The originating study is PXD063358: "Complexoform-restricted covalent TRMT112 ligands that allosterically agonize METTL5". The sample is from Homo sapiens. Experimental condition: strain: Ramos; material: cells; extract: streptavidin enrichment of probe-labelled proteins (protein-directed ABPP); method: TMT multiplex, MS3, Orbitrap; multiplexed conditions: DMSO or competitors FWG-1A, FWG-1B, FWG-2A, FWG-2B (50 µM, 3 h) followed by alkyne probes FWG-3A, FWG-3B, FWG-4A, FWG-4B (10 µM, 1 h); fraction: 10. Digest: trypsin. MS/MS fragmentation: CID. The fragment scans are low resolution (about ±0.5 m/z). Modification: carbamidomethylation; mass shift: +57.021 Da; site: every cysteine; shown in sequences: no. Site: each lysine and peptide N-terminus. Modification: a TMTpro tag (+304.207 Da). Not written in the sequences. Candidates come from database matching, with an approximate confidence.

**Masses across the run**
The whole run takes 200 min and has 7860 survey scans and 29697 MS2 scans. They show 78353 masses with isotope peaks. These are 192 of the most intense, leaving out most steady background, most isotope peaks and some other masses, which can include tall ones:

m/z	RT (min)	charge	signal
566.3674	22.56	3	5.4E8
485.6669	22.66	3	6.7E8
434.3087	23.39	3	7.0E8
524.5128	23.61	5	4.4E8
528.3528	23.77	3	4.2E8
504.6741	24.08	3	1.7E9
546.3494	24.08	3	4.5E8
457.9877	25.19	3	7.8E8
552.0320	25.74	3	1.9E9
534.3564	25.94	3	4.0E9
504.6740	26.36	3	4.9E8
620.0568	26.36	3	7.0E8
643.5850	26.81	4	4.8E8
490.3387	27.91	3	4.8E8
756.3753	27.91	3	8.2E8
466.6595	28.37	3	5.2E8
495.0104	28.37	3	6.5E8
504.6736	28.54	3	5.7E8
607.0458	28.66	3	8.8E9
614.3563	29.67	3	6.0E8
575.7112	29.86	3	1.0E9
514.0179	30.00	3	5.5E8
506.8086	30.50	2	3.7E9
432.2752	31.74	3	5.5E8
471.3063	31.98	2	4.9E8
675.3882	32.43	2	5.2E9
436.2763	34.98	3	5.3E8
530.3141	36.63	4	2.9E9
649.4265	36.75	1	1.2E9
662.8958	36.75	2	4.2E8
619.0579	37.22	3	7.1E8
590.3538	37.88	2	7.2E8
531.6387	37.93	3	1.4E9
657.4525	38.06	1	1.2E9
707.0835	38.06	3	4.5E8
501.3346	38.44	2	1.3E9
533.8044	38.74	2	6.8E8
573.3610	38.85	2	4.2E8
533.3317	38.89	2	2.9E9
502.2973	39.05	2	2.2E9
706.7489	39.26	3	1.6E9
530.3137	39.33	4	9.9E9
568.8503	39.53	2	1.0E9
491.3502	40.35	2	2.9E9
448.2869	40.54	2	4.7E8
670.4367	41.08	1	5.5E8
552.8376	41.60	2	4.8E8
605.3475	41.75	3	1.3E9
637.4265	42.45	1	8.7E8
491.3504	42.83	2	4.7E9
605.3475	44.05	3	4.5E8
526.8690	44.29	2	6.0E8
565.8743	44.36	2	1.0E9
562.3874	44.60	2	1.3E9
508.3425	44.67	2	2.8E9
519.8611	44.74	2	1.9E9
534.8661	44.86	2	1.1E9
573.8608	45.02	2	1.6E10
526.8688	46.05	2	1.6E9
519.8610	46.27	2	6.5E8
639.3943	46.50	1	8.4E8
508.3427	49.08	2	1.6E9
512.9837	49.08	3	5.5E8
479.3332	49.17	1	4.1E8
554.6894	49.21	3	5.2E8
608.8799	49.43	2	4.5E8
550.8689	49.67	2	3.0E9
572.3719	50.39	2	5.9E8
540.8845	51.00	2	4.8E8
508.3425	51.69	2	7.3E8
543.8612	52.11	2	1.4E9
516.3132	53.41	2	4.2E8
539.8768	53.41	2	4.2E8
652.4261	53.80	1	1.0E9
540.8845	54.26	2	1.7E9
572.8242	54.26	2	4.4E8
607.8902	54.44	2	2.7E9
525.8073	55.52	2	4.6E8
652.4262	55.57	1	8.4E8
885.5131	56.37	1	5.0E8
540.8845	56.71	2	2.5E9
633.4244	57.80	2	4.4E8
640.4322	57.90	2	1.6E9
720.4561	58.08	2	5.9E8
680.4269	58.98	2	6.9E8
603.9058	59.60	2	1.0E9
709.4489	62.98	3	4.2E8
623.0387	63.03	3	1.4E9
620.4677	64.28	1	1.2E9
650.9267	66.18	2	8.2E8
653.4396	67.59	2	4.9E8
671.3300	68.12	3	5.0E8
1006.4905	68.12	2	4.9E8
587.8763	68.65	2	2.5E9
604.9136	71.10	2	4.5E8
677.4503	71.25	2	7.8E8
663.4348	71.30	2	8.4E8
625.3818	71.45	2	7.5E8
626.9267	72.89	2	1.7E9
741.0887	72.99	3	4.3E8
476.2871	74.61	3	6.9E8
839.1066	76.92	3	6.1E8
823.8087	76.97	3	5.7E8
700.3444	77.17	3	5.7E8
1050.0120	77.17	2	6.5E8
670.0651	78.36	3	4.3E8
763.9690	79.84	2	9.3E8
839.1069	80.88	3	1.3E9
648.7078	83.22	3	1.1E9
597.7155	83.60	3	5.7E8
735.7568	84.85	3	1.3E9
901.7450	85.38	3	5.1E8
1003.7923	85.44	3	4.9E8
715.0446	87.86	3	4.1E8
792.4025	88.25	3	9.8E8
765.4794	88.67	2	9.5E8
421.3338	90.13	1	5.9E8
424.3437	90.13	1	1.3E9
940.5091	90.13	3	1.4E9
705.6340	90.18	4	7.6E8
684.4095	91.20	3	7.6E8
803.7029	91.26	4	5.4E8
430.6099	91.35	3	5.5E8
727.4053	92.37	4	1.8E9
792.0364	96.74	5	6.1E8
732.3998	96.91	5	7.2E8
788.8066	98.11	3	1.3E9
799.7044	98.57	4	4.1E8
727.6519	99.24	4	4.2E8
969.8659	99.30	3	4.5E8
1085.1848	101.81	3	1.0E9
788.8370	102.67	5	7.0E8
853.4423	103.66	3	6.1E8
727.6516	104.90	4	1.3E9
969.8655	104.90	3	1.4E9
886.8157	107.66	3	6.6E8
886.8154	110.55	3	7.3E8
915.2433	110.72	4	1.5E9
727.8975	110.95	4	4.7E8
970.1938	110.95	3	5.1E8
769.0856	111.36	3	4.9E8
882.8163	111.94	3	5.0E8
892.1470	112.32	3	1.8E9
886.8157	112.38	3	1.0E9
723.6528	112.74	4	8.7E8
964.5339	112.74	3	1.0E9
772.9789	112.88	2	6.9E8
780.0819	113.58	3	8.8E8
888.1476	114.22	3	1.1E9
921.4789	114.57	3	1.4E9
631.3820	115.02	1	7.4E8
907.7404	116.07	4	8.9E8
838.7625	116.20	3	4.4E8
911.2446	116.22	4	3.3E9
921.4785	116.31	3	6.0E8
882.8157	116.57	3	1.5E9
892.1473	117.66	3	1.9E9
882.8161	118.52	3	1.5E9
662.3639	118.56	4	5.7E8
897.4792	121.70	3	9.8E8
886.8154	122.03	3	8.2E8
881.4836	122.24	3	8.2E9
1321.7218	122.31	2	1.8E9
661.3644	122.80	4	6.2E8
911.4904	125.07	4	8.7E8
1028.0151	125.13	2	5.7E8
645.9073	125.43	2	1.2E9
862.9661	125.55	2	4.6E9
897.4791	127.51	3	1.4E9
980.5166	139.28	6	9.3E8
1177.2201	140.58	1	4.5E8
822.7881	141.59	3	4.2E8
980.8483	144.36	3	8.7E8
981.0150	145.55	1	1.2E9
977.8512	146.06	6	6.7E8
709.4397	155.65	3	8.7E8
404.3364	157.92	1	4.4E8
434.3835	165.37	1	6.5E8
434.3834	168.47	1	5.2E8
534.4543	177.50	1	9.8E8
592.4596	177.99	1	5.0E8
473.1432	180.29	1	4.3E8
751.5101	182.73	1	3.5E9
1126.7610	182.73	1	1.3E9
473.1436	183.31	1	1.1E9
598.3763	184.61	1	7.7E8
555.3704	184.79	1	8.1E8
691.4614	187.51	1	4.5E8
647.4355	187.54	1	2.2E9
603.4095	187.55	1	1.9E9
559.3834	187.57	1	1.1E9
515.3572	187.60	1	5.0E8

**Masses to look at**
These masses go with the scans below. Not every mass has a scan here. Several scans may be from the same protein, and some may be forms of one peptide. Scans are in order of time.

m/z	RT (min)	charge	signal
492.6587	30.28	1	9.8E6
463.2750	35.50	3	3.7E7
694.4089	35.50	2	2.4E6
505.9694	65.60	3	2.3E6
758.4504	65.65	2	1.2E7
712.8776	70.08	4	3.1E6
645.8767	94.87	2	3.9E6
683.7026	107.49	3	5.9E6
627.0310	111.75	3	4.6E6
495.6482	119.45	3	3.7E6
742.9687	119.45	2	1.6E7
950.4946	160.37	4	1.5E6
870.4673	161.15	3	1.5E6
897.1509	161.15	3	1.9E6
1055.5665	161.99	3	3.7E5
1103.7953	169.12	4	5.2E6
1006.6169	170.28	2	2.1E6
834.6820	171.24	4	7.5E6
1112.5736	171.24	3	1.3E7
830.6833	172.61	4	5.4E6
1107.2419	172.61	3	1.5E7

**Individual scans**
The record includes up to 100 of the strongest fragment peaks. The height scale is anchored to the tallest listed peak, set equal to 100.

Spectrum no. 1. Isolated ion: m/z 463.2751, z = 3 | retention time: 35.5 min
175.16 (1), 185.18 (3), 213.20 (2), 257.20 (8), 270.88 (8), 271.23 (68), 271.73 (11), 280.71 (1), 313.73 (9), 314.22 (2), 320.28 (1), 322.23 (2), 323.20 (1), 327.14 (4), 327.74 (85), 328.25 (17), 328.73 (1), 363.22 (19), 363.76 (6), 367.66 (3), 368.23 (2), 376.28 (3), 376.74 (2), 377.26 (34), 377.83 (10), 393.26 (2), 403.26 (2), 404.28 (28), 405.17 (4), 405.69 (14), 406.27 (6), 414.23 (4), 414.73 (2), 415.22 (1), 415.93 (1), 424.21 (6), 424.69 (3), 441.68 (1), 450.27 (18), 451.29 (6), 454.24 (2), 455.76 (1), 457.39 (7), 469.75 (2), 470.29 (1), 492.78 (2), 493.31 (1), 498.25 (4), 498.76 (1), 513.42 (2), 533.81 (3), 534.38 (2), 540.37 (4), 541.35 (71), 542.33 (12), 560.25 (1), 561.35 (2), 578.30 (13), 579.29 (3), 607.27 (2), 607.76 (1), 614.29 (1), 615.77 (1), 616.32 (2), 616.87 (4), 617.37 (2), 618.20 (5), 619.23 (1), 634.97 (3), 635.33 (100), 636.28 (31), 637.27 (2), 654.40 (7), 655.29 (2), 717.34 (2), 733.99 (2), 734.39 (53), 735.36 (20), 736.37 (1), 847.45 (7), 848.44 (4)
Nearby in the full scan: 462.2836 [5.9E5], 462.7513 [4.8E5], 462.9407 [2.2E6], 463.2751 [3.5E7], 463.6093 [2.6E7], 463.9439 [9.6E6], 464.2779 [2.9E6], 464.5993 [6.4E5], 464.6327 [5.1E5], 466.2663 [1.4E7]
Fragment ions: 322.23 y2 | 393.26 y3 | 450.27 y4 | 578.30 y5 | 635.33 y6 | 734.39 y7 | 367.66 y7++ | 847.45 y8 | 424.21 y8++ | 492.78 y9++ | 404.28 b1 | 541.35 b2 | 271.23 b2++ | 654.40 b3 | 327.74 b3++ | 377.26 b4++ | 405.69 b5++ | 498.25 b7++ | 533.81 b8++ | 513.42 a2 | 405.17 b1 isotope | 451.29 y4 isotope | 542.33 b2 isotope | 579.29 y5 isotope | 636.28 y6 isotope | 655.29 b3 isotope | 735.36 y7 isotope | 848.44 y8 isotope
Leading candidate: VHLVGQGAFR (0.99)

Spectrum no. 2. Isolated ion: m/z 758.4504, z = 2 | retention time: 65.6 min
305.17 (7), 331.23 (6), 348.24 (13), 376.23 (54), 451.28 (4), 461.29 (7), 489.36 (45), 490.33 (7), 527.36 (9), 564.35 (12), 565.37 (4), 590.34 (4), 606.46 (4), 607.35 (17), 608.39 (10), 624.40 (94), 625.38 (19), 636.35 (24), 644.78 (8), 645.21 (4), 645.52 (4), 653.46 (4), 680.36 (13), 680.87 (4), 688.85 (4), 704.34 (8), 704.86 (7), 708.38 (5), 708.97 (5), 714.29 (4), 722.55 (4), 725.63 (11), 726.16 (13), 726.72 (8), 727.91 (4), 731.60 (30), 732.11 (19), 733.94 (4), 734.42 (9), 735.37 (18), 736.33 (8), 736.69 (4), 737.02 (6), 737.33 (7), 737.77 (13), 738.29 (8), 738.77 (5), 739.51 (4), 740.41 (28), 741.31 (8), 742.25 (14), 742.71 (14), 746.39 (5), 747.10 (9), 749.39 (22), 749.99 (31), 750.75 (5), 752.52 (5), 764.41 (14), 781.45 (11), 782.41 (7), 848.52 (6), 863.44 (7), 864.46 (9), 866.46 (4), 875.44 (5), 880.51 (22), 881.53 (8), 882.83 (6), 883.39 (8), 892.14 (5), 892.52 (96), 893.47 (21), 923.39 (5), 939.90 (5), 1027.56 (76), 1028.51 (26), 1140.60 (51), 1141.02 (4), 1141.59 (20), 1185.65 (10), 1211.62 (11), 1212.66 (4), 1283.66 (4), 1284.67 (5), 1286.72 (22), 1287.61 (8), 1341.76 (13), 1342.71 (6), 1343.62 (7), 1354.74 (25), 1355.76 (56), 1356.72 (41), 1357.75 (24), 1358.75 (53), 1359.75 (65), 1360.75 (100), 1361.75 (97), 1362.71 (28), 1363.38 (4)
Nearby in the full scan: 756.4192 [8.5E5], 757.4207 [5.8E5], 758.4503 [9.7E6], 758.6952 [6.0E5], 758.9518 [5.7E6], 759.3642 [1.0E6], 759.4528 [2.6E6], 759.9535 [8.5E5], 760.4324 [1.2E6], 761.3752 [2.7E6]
Fragment ions: 331.23 y3 | 527.36 y5 | 624.40 y6 | 752.52 y7 | 880.51 y8 | 1027.56 y9 | 1140.60 y10 | 376.23 b1 | 489.36 b2 | 636.35 b3 | 764.41 b4 | 892.52 b5 | 1185.65 b8 | 1341.76 b10 | 607.35 y6-NH3 | 734.42 y7-H2O | 735.37 y7-NH3 | 863.44 y8-NH3 | 746.39 b4-H2O | 875.44 b5-NH3 | 348.24 a1 | 461.29 a2 | 749.39 precursor-H2O++ | 490.33 b2 isotope | 625.38 y6 isotope | 736.33 y7-NH3 isotope | 881.53 y8 isotope | 893.47 b5 isotope | 1028.51 y9 isotope | 1342.71 b10 isotope
Leading candidate: AIFQQPPVGVR (0.99)

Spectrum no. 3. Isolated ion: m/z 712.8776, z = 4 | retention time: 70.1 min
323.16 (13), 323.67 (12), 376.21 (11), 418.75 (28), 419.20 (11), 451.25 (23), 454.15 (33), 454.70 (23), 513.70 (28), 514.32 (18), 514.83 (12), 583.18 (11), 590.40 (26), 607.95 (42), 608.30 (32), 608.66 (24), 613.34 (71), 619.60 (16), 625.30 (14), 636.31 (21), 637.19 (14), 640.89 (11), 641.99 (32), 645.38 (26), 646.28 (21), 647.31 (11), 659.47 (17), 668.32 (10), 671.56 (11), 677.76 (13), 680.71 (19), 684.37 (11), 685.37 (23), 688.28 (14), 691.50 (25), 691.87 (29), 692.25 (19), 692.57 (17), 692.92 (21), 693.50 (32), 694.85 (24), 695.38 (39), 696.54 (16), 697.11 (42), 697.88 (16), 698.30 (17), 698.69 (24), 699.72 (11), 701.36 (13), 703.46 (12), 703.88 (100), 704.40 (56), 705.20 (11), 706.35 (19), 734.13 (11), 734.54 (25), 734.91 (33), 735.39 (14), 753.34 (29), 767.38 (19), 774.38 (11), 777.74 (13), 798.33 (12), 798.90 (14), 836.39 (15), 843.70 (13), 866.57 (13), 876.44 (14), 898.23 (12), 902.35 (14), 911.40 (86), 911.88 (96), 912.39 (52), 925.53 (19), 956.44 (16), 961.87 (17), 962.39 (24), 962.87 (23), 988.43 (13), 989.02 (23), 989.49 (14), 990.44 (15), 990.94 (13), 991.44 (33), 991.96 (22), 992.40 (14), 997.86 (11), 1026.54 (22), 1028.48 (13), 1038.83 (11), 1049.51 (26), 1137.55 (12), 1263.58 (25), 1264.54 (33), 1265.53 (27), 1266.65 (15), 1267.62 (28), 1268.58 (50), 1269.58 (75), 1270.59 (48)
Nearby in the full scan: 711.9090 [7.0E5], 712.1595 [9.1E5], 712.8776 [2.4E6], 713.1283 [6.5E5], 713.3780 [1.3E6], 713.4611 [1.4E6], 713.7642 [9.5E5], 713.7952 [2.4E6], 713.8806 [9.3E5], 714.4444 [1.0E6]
Fragment ions: 583.18 y5 | 767.38 y7 | 866.57 y8 | 706.35 y13++ | 798.33 y15++ | 911.88 y17++ | 607.95 y17+++ | 641.99 y18+++ | 590.40 b3 | 925.53 b6 | 1026.54 b7 | 991.44 b16++ | 1268.58 b22++
Leading candidate: LTAYTATPEAIYGTSHVAISPSHR isolated at M+1 (0.99)

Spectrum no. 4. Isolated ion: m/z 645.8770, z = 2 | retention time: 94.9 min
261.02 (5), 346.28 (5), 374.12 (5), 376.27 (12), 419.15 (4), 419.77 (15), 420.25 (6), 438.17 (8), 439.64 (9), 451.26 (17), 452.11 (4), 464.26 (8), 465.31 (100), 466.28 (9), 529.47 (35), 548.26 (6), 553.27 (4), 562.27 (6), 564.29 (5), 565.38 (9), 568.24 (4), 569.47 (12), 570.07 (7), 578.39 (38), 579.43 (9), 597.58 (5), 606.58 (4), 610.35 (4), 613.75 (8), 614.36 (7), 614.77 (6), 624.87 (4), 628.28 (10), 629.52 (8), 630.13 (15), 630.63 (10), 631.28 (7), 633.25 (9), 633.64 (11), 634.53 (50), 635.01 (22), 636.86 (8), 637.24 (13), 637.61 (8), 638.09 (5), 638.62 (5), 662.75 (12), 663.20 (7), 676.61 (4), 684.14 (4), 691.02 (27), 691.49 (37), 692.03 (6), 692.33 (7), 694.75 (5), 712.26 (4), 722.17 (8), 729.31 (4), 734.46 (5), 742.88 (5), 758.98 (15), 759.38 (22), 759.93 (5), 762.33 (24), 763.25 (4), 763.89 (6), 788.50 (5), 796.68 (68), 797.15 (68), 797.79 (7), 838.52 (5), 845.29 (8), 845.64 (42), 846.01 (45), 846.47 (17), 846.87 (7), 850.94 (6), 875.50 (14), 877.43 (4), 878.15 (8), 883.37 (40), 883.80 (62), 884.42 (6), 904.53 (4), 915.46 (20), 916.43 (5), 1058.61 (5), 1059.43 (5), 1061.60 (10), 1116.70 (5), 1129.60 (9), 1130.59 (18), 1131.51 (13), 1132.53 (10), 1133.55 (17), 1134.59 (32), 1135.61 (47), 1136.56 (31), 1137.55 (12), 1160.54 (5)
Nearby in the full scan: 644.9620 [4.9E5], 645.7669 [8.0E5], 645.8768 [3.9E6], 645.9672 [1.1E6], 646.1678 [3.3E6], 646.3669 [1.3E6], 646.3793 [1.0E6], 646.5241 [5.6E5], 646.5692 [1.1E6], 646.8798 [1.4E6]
Fragment ions: 529.47 y5 | 729.31 y7 | 915.46 y8 | 376.27 b1 | 562.27 b2 | 633.25 b3 | 762.33 b4 | 875.50 b5 | 1116.70 b8 | 636.86 precursor-H2O++ | 763.25 b4 isotope | 916.43 y8 isotope
Leading candidate: AWAELLAGR (0.90)

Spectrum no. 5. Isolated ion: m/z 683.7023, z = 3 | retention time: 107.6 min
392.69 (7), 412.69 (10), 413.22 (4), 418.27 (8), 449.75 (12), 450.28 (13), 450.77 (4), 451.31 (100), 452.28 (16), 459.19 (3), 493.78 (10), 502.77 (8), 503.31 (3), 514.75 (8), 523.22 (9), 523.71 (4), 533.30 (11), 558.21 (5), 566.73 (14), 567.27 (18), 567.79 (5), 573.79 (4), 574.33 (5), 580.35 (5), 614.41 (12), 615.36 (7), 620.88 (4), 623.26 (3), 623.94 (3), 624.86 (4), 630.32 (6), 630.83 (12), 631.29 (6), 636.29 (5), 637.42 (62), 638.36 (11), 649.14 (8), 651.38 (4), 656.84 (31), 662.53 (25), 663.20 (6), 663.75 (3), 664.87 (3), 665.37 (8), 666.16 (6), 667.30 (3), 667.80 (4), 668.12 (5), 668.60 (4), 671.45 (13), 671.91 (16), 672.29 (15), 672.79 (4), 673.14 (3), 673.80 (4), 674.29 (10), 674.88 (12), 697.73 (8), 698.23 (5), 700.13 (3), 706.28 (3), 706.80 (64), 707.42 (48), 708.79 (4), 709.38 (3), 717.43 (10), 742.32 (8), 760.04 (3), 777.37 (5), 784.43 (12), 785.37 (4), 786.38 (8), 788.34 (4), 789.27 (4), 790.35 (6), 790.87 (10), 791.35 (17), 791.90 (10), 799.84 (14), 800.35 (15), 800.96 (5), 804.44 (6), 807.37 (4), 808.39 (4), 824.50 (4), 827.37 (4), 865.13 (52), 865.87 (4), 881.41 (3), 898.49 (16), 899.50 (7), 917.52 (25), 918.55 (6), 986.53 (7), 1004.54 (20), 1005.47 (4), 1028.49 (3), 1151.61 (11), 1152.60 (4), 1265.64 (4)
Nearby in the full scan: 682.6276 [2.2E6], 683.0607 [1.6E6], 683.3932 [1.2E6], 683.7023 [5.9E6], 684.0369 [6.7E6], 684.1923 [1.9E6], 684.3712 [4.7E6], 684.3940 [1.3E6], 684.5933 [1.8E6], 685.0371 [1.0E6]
Fragment ions: 451.31 y1 | 637.42 y2 | 784.43 y3 | 898.49 y4 | 449.75 y4++ | 566.73 y6++ | 418.27 b1 | 533.30 b2 | 630.32 b3 | 717.43 b4 | 804.44 b5 | 917.52 b6 | 1004.54 b7 | 1151.61 b8 | 1265.64 b9 | 706.80 b10++ | 800.35 b11++ | 881.41 y4-NH3 | 1028.49 y5-NH3 | 614.41 y7-H2O++ | 786.38 b5-H2O | 986.53 b7-H2O | 493.78 b7-H2O++ | 790.87 b11-H2O++ | 452.28 y1 isotope | 638.36 y2 isotope | 785.37 y3 isotope | 918.55 b6 isotope | 1005.47 b7 isotope | 1152.60 b8 isotope
Leading candidate: IDPSSLSFNM[Oxidation]WK (0.99)

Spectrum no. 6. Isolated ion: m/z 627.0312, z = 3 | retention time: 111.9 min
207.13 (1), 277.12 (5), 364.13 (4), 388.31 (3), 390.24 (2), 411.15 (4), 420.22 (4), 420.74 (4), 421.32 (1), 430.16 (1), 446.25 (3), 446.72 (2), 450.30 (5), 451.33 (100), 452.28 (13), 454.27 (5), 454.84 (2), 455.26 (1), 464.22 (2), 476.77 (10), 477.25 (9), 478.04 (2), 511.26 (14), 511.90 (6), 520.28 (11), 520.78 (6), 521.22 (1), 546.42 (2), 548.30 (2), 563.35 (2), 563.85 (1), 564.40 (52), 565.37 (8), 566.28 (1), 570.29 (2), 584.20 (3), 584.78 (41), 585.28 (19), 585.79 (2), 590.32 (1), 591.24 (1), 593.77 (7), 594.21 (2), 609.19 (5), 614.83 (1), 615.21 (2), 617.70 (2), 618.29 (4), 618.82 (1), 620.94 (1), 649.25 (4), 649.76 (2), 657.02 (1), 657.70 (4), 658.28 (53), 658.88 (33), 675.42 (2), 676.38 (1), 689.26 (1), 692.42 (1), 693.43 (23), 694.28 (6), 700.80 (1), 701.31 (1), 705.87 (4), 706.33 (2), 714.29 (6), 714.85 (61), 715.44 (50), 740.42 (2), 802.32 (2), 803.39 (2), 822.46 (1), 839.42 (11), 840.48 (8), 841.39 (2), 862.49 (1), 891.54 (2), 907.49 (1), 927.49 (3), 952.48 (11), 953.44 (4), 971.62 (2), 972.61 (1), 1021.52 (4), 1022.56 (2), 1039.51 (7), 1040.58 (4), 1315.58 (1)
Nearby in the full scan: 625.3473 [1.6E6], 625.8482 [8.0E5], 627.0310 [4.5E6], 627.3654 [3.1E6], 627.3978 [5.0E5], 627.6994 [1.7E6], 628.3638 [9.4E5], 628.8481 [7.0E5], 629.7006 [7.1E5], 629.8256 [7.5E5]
Fragment ions: 451.33 y1 | 564.40 y2 | 693.43 y3 | 840.48 y4 | 927.49 y5 | 464.22 y5++ | 714.29 y10++ | 839.42 b5 | 420.22 b5++ | 952.48 b6 | 476.77 b6++ | 1039.51 b7 | 520.28 b7++ | 593.77 b8++ | 658.28 b9++ | 675.42 y3-H2O | 1021.52 b7-H2O | 511.26 b7-H2O++ | 584.78 b8-H2O++ | 565.37 y2 isotope | 676.38 y3-H2O isotope | 694.28 y3 isotope | 841.39 y4 isotope | 953.44 b6 isotope | 1022.56 b7-H2O isotope
Leading candidate: FNSSVLSFEIK (0.99)

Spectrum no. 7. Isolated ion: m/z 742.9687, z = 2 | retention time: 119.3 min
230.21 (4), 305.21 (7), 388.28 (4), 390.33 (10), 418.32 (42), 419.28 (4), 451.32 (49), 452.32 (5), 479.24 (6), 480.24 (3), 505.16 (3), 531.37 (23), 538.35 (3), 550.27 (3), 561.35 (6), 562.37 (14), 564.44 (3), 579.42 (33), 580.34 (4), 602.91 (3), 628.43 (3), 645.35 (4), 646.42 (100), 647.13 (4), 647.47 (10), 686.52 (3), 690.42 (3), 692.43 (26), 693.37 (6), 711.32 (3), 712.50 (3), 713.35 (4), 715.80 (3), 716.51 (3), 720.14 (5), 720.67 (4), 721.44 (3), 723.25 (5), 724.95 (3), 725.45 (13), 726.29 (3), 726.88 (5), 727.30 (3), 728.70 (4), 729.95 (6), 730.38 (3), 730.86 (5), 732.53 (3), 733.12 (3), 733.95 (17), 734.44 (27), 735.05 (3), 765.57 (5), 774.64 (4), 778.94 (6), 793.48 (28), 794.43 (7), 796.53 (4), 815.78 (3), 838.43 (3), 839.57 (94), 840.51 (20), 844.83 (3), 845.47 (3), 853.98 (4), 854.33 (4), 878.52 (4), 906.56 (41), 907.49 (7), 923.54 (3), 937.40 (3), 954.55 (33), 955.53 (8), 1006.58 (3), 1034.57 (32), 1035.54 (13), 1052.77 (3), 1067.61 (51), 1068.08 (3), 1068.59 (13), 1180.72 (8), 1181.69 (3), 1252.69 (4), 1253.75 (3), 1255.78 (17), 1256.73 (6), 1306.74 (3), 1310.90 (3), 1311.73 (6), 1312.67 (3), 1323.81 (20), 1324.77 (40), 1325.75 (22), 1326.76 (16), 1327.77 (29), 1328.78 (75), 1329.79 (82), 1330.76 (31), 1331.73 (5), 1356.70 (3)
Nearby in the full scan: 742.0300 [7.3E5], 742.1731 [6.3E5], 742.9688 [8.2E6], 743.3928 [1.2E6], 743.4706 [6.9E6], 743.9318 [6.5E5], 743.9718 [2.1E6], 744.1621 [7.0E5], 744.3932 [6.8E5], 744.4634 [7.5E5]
Fragment ions: 451.32 y1 | 579.42 y2 | 692.43 y3 | 839.57 y4 | 954.55 y5 | 1067.61 y6 | 418.32 b1 | 531.37 b2 | 646.42 b3 | 793.48 b4 | 906.56 b5 | 1034.57 b6 | 561.35 y2-H2O | 562.37 y2-NH3 | 628.43 b3-H2O | 390.33 a1 | 878.52 a5 | 1006.58 a6 | 733.95 precursor-H2O++ | 419.28 b1 isotope | 452.32 y1 isotope | 580.34 y2 isotope | 693.37 y3 isotope | 794.43 b4 isotope | 840.51 y4 isotope | 907.49 b5 isotope | 955.53 y5 isotope | 1035.54 b6 isotope
Leading candidate: LLDFLQK (0.99)

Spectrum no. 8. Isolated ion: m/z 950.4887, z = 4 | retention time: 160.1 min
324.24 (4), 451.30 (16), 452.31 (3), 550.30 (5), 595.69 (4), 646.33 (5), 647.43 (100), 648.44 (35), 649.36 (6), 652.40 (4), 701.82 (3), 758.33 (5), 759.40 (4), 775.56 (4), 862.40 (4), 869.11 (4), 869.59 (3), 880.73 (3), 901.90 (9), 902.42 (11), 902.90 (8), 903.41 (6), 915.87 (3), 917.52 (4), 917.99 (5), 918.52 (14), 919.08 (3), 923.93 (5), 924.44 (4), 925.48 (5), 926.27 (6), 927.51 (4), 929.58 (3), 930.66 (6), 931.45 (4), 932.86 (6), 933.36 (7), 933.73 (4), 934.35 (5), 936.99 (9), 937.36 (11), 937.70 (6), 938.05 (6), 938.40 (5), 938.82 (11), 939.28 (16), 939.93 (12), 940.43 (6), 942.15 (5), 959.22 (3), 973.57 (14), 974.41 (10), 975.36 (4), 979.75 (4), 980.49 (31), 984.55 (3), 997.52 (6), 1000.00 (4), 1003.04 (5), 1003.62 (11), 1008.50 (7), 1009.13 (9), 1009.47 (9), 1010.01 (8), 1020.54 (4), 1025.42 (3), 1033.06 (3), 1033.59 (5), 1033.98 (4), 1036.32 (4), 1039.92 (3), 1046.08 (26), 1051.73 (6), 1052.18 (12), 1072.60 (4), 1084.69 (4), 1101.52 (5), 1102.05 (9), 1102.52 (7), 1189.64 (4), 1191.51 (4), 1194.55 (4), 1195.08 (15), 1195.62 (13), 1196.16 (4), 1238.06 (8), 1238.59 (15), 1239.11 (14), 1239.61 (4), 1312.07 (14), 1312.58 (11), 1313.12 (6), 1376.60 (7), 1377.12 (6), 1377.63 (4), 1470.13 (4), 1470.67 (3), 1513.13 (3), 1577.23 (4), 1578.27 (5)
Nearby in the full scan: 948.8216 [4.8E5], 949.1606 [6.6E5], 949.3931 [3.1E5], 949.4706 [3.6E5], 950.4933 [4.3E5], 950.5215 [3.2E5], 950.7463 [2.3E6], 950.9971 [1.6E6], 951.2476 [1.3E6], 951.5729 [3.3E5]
Fragment ions: 451.30 y1 | 550.30 y2 | 647.43 y3 | 775.56 y4 | 862.40 y5 | 918.52 b5 | 1189.64 b8 | 902.42 b14++ | 1102.05 b17++ | 1195.08 b18++ | 1238.59 b19++ | 1312.07 b20++ | 973.57 y6-H2O | 452.31 y1 isotope | 648.44 y3 isotope | 974.41 y6-H2O isotope
Leading candidate: WISLNTVALVTDNAVYHWSM[Oxidation]EGESQPVK (0.90)

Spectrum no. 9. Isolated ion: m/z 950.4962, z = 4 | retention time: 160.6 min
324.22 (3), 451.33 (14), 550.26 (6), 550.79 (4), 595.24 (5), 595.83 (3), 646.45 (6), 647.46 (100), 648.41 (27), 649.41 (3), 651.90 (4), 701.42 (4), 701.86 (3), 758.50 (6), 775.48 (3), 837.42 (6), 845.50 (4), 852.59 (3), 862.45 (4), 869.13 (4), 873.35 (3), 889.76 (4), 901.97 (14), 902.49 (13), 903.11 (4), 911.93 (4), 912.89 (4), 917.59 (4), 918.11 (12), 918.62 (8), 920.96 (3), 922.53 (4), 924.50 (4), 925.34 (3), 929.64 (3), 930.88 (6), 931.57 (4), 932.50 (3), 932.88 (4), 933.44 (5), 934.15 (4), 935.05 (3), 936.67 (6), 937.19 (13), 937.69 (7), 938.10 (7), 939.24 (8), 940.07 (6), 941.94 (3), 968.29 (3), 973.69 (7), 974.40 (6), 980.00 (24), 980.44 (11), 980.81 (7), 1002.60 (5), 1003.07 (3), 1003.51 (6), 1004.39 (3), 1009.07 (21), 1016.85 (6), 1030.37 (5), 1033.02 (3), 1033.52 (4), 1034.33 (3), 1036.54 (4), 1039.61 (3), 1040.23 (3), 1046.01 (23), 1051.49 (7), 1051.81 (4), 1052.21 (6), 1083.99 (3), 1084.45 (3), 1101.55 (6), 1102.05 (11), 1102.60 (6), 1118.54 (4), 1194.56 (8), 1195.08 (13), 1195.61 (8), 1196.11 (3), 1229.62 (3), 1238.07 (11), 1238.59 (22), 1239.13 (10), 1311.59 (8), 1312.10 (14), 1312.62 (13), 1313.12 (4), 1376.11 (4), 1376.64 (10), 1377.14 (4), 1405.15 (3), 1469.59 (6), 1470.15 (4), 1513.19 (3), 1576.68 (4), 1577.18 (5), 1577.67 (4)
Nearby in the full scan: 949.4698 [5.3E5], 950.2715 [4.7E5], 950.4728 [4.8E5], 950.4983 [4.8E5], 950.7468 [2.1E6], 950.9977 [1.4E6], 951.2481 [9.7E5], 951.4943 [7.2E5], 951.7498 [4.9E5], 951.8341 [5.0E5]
Same precursor as scan 8 and at about the same time. Recurring here: that scan's b18++, b19++, b20++, y1, y2, y3, y4 and y5.
Fragment ions: 451.33 y1 | 550.26 y2 | 647.46 y3 | 775.48 y4 | 862.45 y5 | 918.62 b5 | 1118.54 b7 | 901.97 b14++ | 1102.05 b17++ | 1195.08 b18++ | 1238.59 b19++ | 1312.10 b20++ | 1376.64 b21++ | 1002.60 b6-NH3 | 648.41 y3 isotope
Leading candidate: WISLNTVALVTDNAVYHWSM[Oxidation]EGESQPVK (0.99)

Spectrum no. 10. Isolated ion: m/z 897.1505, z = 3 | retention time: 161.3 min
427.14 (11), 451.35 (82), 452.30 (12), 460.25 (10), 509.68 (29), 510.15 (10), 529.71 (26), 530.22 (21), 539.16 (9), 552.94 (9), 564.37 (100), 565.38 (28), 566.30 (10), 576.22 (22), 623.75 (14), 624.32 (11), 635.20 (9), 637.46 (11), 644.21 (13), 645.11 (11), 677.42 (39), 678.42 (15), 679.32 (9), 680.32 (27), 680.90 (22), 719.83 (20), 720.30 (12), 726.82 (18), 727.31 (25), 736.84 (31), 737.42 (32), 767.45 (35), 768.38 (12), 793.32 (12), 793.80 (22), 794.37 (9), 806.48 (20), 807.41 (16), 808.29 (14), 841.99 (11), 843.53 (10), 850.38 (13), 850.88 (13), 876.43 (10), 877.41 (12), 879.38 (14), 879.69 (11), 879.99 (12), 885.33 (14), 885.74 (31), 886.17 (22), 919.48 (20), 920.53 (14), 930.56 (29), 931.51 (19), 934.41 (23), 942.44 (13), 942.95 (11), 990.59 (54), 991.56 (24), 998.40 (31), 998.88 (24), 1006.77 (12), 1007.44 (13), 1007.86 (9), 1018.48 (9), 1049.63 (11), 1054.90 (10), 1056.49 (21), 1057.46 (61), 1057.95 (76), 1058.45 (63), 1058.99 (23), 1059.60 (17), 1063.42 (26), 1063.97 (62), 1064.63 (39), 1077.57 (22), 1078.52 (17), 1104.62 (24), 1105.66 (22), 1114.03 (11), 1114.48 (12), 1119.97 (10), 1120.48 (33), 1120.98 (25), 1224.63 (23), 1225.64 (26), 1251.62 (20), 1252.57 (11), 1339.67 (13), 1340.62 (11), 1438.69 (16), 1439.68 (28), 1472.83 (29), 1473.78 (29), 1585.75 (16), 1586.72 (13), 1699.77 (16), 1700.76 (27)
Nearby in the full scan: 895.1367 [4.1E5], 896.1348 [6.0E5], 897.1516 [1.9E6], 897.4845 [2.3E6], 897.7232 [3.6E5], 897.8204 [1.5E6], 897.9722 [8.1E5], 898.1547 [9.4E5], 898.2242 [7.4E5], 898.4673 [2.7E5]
Fragment ions: 451.35 y1 | 564.37 y2 | 677.42 y3 | 806.48 y4 | 990.59 y6 | 1104.62 y7 | 552.94 y7++ | 1251.62 y8 | 767.45 b4 | 930.56 b5 | 1077.57 b6 | 1224.63 b7 | 1339.67 b8 | 1438.69 b9 | 719.83 b9++ | 1585.75 b10 | 793.32 b10++ | 1699.77 b11 | 850.38 b11++ | 942.44 b13++ | 1007.44 b14++ | 1063.97 b15++ | 1120.48 b16++ | 1049.63 a6 | 452.30 y1 isotope | 565.38 y2 isotope | 678.42 y3 isotope | 768.38 b4 isotope | 931.51 b5 isotope | 991.56 y6 isotope | 1078.52 b6 isotope | 1252.57 y8 isotope | 1340.62 b8 isotope | 1586.72 b10 isotope
Leading candidate: YLSVYFFDVM[Oxidation]NPSEILK (0.99)

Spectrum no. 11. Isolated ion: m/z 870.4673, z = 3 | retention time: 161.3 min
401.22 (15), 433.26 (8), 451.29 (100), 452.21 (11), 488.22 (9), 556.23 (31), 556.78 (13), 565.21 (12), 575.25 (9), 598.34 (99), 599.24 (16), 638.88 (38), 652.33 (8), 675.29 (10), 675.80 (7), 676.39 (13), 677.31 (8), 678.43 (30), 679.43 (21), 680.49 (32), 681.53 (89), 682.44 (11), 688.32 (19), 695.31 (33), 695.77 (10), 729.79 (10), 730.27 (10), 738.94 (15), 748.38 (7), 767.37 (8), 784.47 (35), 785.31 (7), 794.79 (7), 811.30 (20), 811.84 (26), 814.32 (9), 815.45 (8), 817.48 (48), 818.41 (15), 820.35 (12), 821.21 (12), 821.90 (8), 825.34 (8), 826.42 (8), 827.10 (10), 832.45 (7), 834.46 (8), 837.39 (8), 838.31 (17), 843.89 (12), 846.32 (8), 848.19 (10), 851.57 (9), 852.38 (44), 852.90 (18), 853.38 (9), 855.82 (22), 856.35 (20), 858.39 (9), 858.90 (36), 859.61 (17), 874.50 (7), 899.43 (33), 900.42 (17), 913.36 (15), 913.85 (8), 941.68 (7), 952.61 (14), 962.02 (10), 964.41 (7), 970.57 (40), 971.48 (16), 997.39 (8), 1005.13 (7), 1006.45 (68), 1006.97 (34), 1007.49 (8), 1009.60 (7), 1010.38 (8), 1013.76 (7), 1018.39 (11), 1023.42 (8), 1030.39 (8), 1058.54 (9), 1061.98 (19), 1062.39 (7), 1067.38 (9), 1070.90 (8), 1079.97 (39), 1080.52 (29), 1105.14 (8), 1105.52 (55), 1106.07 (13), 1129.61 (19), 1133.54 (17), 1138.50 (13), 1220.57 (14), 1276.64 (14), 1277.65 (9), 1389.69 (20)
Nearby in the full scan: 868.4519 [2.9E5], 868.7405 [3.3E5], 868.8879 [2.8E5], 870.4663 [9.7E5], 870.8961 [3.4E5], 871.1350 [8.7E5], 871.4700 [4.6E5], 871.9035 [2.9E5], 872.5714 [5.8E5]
Fragment ions: 451.29 y1 | 598.34 y2 | 784.47 y3 | 899.43 y4 | 970.57 y5 | 1133.54 y6 | 1220.57 y7 | 575.25 b3 | 688.32 b4 | 817.48 b5 | 874.50 b6 | 1058.54 b8 | 1129.61 b9 | 565.21 b9++ | 1276.64 b10 | 638.88 b10++ | 1389.69 b11 | 695.31 b11++ | 738.94 b12++ | 913.36 b15++ | 1006.45 b16++ | 1079.97 b17++ | 556.23 b9-H2O++ | 820.35 b13++ or y11++ | 452.21 y1 isotope | 599.24 y2 isotope | 785.31 y3 isotope | 818.41 b5 isotope | 900.42 y4 isotope | 1277.65 b10 isotope
Leading candidate: QAALEGPSAFLSYADWFK (0.99)

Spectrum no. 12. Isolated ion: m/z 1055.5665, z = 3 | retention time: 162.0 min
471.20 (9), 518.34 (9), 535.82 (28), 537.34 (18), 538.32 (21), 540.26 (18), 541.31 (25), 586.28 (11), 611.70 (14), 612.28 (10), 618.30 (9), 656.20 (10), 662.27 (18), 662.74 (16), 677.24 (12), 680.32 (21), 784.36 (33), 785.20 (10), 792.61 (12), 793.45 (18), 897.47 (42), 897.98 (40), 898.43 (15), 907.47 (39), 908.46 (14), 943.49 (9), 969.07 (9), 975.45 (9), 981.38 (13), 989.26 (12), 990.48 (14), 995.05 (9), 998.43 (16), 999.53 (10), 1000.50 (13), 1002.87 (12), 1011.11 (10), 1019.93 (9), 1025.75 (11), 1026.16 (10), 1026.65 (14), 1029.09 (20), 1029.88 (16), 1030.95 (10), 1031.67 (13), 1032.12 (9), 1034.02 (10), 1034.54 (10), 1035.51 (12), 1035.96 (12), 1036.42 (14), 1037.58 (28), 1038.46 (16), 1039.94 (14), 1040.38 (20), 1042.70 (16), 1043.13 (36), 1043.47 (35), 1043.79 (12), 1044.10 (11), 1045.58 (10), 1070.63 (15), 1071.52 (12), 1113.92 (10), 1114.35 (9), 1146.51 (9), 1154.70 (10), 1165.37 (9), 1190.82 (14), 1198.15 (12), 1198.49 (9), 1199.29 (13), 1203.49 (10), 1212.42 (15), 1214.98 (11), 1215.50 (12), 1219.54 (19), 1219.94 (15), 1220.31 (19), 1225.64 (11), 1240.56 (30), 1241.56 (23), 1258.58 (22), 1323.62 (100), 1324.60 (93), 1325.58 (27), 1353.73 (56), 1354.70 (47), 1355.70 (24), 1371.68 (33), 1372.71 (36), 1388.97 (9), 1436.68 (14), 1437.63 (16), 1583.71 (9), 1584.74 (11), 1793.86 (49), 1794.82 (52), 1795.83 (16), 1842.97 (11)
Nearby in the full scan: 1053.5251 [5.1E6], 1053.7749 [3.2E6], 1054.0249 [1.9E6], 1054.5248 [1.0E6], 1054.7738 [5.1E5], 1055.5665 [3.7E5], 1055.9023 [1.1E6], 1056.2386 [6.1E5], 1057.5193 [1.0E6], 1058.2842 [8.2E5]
Fragment ions: 656.20 y5 | 784.36 y7 | 998.43 y9 | 1323.62 y12 | 662.74 y12++ | 1436.68 y13 | 1583.71 y14 | 792.61 y14++ | 1793.86 y16 | 680.32 b3 | 793.45 b4 | 907.47 b5 | 1070.63 b6 | 1258.58 b8 | 1371.68 b9 | 1034.54 b15++ | 1219.54 b19++ | 981.38 y9-NH3 | 1240.56 b8-H2O | 1353.73 b9-H2O | 897.47 y8 or y16++ | 785.20 y7 isotope | 908.46 b5 isotope | 999.53 y9 isotope | 1071.52 b6 isotope | 1324.60 y12 isotope | 1354.70 b9-H2O isotope | 1584.74 y14 isotope | 1794.82 y16 isotope
Leading candidate: FEVLNYTSIPIFLPEVTIGAHQTDR (0.99)

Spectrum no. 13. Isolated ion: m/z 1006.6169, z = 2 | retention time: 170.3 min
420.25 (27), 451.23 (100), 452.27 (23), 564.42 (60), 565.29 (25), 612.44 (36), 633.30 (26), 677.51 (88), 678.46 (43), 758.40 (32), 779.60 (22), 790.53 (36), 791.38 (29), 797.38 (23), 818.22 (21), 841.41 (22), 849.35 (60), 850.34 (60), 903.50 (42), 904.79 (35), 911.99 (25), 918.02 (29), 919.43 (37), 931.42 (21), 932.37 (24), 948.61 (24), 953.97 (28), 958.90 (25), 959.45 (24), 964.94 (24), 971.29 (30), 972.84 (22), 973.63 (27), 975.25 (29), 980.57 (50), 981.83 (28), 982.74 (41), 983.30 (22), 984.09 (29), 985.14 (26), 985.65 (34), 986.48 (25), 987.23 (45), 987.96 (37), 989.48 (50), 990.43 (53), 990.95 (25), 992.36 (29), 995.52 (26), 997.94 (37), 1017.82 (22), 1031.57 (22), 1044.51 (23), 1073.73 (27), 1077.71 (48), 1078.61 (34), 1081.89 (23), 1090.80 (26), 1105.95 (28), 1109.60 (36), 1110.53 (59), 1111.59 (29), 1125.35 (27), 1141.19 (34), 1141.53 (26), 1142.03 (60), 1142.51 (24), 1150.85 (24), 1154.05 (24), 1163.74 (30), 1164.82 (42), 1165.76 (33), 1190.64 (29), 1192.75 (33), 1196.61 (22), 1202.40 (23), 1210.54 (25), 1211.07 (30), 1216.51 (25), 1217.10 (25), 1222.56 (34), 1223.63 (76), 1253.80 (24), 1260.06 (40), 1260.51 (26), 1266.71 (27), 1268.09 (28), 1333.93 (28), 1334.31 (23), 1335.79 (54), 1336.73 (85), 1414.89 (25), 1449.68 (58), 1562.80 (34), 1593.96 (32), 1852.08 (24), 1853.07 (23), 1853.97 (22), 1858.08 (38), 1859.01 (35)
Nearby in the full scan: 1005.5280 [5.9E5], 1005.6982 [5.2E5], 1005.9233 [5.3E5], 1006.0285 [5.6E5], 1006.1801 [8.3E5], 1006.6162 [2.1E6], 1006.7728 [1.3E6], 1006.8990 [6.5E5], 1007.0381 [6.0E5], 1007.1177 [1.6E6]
Fragment ions: 451.23 y1 | 564.42 y2 | 677.51 y3 | 790.53 y4 | 903.50 y5 | 1163.74 y7 | 420.25 b1 | 633.30 b3 | 849.35 b5 | 1109.60 b7 | 1222.56 b8 | 1335.79 b9 | 997.94 precursor-H2O++ | 452.27 y1 isotope | 565.29 y2 isotope | 678.46 y3 isotope
Leading candidate: DVNTDFLLILLK (0.99)

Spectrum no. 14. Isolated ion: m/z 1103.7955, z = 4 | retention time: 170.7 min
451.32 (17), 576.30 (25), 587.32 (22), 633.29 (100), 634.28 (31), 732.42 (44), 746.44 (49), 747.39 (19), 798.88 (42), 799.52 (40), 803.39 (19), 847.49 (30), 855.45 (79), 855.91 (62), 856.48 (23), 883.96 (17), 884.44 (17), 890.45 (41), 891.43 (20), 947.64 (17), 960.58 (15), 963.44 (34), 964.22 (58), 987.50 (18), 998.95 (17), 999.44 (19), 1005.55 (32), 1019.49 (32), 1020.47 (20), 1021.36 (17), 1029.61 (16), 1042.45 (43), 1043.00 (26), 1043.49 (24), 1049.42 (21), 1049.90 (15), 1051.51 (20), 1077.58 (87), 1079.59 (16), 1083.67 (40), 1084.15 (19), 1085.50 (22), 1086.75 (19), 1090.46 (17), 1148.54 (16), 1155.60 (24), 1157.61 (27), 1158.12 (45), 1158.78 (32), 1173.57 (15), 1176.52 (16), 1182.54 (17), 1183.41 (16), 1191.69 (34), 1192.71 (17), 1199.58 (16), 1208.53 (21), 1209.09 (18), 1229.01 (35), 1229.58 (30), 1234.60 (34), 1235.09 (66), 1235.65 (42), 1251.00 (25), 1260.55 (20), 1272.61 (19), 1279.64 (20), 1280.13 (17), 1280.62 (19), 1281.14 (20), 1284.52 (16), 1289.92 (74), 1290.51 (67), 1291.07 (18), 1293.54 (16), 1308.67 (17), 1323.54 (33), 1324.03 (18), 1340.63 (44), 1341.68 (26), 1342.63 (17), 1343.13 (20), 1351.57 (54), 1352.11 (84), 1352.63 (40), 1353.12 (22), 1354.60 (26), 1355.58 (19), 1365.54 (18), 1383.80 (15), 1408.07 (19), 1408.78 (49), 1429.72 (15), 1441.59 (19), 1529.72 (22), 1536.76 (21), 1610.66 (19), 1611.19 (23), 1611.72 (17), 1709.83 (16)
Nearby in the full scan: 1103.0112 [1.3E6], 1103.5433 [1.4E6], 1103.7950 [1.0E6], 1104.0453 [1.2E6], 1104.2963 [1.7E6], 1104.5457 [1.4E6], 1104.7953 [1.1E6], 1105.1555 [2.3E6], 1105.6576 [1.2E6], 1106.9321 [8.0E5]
Fragment ions: -
Leading candidate: unknown

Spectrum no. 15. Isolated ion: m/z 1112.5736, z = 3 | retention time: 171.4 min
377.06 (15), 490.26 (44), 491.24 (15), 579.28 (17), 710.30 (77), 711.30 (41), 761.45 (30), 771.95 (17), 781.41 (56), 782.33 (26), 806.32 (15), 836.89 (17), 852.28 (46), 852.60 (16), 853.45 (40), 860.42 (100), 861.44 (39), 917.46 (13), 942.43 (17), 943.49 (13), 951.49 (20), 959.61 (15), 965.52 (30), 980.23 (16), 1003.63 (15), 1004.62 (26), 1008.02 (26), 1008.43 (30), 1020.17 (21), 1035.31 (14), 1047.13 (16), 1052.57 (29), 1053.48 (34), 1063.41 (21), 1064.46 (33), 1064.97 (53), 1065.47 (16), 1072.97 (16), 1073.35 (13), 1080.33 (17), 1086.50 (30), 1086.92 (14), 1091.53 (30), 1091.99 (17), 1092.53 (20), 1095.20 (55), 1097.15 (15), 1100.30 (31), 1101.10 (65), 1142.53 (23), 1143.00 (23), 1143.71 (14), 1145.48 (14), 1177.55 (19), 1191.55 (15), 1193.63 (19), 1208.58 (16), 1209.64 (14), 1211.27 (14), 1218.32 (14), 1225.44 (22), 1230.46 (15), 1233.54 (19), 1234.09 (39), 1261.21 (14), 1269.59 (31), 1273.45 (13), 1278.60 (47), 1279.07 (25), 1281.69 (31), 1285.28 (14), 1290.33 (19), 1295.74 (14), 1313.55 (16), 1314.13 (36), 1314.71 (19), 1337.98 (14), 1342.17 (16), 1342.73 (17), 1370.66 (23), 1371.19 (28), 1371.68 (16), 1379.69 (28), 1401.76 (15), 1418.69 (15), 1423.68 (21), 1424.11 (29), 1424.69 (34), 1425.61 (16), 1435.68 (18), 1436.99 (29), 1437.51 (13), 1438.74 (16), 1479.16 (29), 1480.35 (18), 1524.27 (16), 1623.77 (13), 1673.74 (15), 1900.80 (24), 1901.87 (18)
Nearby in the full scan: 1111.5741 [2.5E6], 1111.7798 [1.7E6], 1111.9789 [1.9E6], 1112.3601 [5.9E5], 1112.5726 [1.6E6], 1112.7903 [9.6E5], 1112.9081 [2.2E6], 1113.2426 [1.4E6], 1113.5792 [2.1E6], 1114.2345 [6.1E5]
Fragment ions: 377.06 y3 | 710.30 y6 | 781.41 y7 | 852.28 y8 | 965.52 y9 | 1052.57 y10 | 1208.58 y12 | 1435.68 y15 | 761.45 b5 | 860.42 b6 | 917.46 b7 | 1004.62 b8 | 1091.53 b9 | 1401.76 b11 | 951.49 b16++ | 1008.43 b18++ | 1064.97 b19++ | 1142.53 b21++ | 1278.60 b24++ | 1314.13 b25++ | 1342.17 b26++ | 1524.27 b29++ | 1191.55 y12-NH3 | 1418.69 y15-NH3 | 490.26 y4 or b2 | 1423.68 y29++ or b27++ | 711.30 y6 isotope | 782.33 y7 isotope | 861.44 b6 isotope | 1209.64 y12 isotope
Leading candidate: GQSALVGSSYM[Oxidation]SALEVGGLVGSIAAGYLSDR (0.99)

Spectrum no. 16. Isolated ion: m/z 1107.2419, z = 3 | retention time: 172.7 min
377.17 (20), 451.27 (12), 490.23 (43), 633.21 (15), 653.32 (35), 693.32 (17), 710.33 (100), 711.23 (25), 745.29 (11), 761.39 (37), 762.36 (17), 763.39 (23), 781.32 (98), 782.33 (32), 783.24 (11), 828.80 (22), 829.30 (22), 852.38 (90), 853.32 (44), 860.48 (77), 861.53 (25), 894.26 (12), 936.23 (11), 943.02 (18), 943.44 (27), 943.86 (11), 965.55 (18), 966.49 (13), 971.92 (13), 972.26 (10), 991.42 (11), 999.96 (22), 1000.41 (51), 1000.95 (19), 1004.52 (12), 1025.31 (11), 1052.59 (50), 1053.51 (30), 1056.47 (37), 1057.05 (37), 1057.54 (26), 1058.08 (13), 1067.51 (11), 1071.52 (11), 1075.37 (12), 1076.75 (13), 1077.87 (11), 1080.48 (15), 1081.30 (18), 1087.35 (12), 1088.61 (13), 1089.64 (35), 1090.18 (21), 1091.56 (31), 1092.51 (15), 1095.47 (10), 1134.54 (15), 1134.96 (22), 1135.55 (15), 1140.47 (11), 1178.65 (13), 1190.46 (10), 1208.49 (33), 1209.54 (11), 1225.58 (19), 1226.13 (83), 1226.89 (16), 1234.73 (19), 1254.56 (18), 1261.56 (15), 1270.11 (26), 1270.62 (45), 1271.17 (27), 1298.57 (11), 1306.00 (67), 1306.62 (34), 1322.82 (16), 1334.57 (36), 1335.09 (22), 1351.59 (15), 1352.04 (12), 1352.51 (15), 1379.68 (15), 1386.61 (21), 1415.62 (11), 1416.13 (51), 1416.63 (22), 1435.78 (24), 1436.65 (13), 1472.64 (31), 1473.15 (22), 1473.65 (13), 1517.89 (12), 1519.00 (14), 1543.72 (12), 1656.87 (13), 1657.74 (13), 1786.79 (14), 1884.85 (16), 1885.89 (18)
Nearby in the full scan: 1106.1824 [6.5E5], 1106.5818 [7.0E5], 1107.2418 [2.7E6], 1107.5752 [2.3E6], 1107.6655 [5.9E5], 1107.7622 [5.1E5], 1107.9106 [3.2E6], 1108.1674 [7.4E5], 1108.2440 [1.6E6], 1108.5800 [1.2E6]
Against scan 15, the neutral mass is about 16.00 Da lighter. The peaks in common include that scan's y3, y6, y7, y8, y9, y10, y12 and y15. Shifted by that mass, divided by the ion's charge: scan 15's b16++ to 943.44, b18++ to 1000.41, b21++ to 1134.54, b24++ to 1270.62, b25++ to 1306.00.
Fragment ions: 377.17 y3 | 653.32 y5 | 710.33 y6 | 781.32 y7 | 852.38 y8 | 965.55 y9 | 1052.59 y10 | 1208.49 y12 | 1435.78 y15 | 761.39 b5 | 860.48 b6 | 1004.52 b8 | 1091.56 b9 | 1254.56 b10 | 1543.72 b13 | 1656.87 b14 | 1884.85 b16 | 943.44 b16++ | 971.92 b17++ | 1000.41 b18++ | 1056.47 b19++ | 1134.54 b21++ | 1234.73 b23++ | 1270.62 b24++ | 1306.00 b25++ | 1334.57 b26++ | 1225.58 b23-H2O++ | 490.23 y4 or b2 | 693.32 y6-NH3 or b11++ | 1415.62 y29++ or b27++ | 1472.64 b12 or b28++ | 711.23 y6 isotope | 762.36 b5 isotope | 782.33 y7 isotope | 853.32 y8 isotope | 861.53 b6 isotope | 966.49 y9 isotope | 1053.51 y10 isotope | 1209.54 y12 isotope | 1436.65 y15 isotope | 1657.74 b14 isotope | 1885.89 b16 isotope
Leading candidate: GQSALVGSSYMSALEVGGLVGSIAAGYLSDR (0.99)

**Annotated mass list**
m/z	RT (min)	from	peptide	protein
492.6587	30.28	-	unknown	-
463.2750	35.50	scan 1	VHLVGQGAFR	GHDC
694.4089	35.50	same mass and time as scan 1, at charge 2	VHLVGQGAFR	GHDC
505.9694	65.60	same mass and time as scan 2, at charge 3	AIFQQPPVGVR	DHX30
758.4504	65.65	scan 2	AIFQQPPVGVR	DHX30
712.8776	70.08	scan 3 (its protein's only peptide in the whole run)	LTAYTATPEAIYGTSHVAISPSHR isolated at M+1	LARS2 (rests on one peptide)
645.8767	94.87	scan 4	AWAELLAGR	FANCA
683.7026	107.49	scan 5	IDPSSLSFNM[Oxidation]WK	SCARB1
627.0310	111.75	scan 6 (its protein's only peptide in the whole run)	FNSSVLSFEIK	TIFA (rests on one peptide)
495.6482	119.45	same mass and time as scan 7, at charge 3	LLDFLQK	SUPT20H
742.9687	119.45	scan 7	LLDFLQK	SUPT20H
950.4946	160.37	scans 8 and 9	WISLNTVALVTDNAVYHWSM[Oxidation]EGESQPVK	CLTC
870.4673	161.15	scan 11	QAALEGPSAFLSYADWFK	FANCA
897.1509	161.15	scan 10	YLSVYFFDVM[Oxidation]NPSEILK	SCARB1
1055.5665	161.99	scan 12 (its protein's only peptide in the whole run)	FEVLNYTSIPIFLPEVTIGAHQTDR	NDUFA10 (rests on one peptide)
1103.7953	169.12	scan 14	unknown	-
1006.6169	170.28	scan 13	DVNTDFLLILLK	DHX30
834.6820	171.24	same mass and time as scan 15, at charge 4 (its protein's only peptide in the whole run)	GQSALVGSSYM[Oxidation]SALEVGGLVGSIAAGYLSDR	SLC37A4 (rests on one peptide)
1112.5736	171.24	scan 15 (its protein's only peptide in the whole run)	GQSALVGSSYM[Oxidation]SALEVGGLVGSIAAGYLSDR	SLC37A4 (rests on one peptide)
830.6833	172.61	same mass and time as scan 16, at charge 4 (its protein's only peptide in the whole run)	GQSALVGSSYMSALEVGGLVGSIAAGYLSDR	SLC37A4 (rests on one peptide)
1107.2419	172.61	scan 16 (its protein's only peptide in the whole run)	GQSALVGSSYMSALEVGGLVGSIAAGYLSDR	SLC37A4 (rests on one peptide)

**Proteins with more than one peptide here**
- Scans 2 and 13: 2 peptides of ATP-dependent RNA helicase DHX30 (DHX30, Q7L2E3). These scans cover residues 565-576 and 715-725 of its 1194 residues.
- Scans 4 and 11: 2 peptides of Fanconi anemia group A protein (FANCA, O15360). These scans cover residues 21-29 and 436-453 of its 1455 residues.
- Scans 5 and 10: 2 peptides of Scavenger receptor class B member 1 (SCARB1, Q8WTV0). These scans cover residues 46-57 and 64-80 of its 552 residues.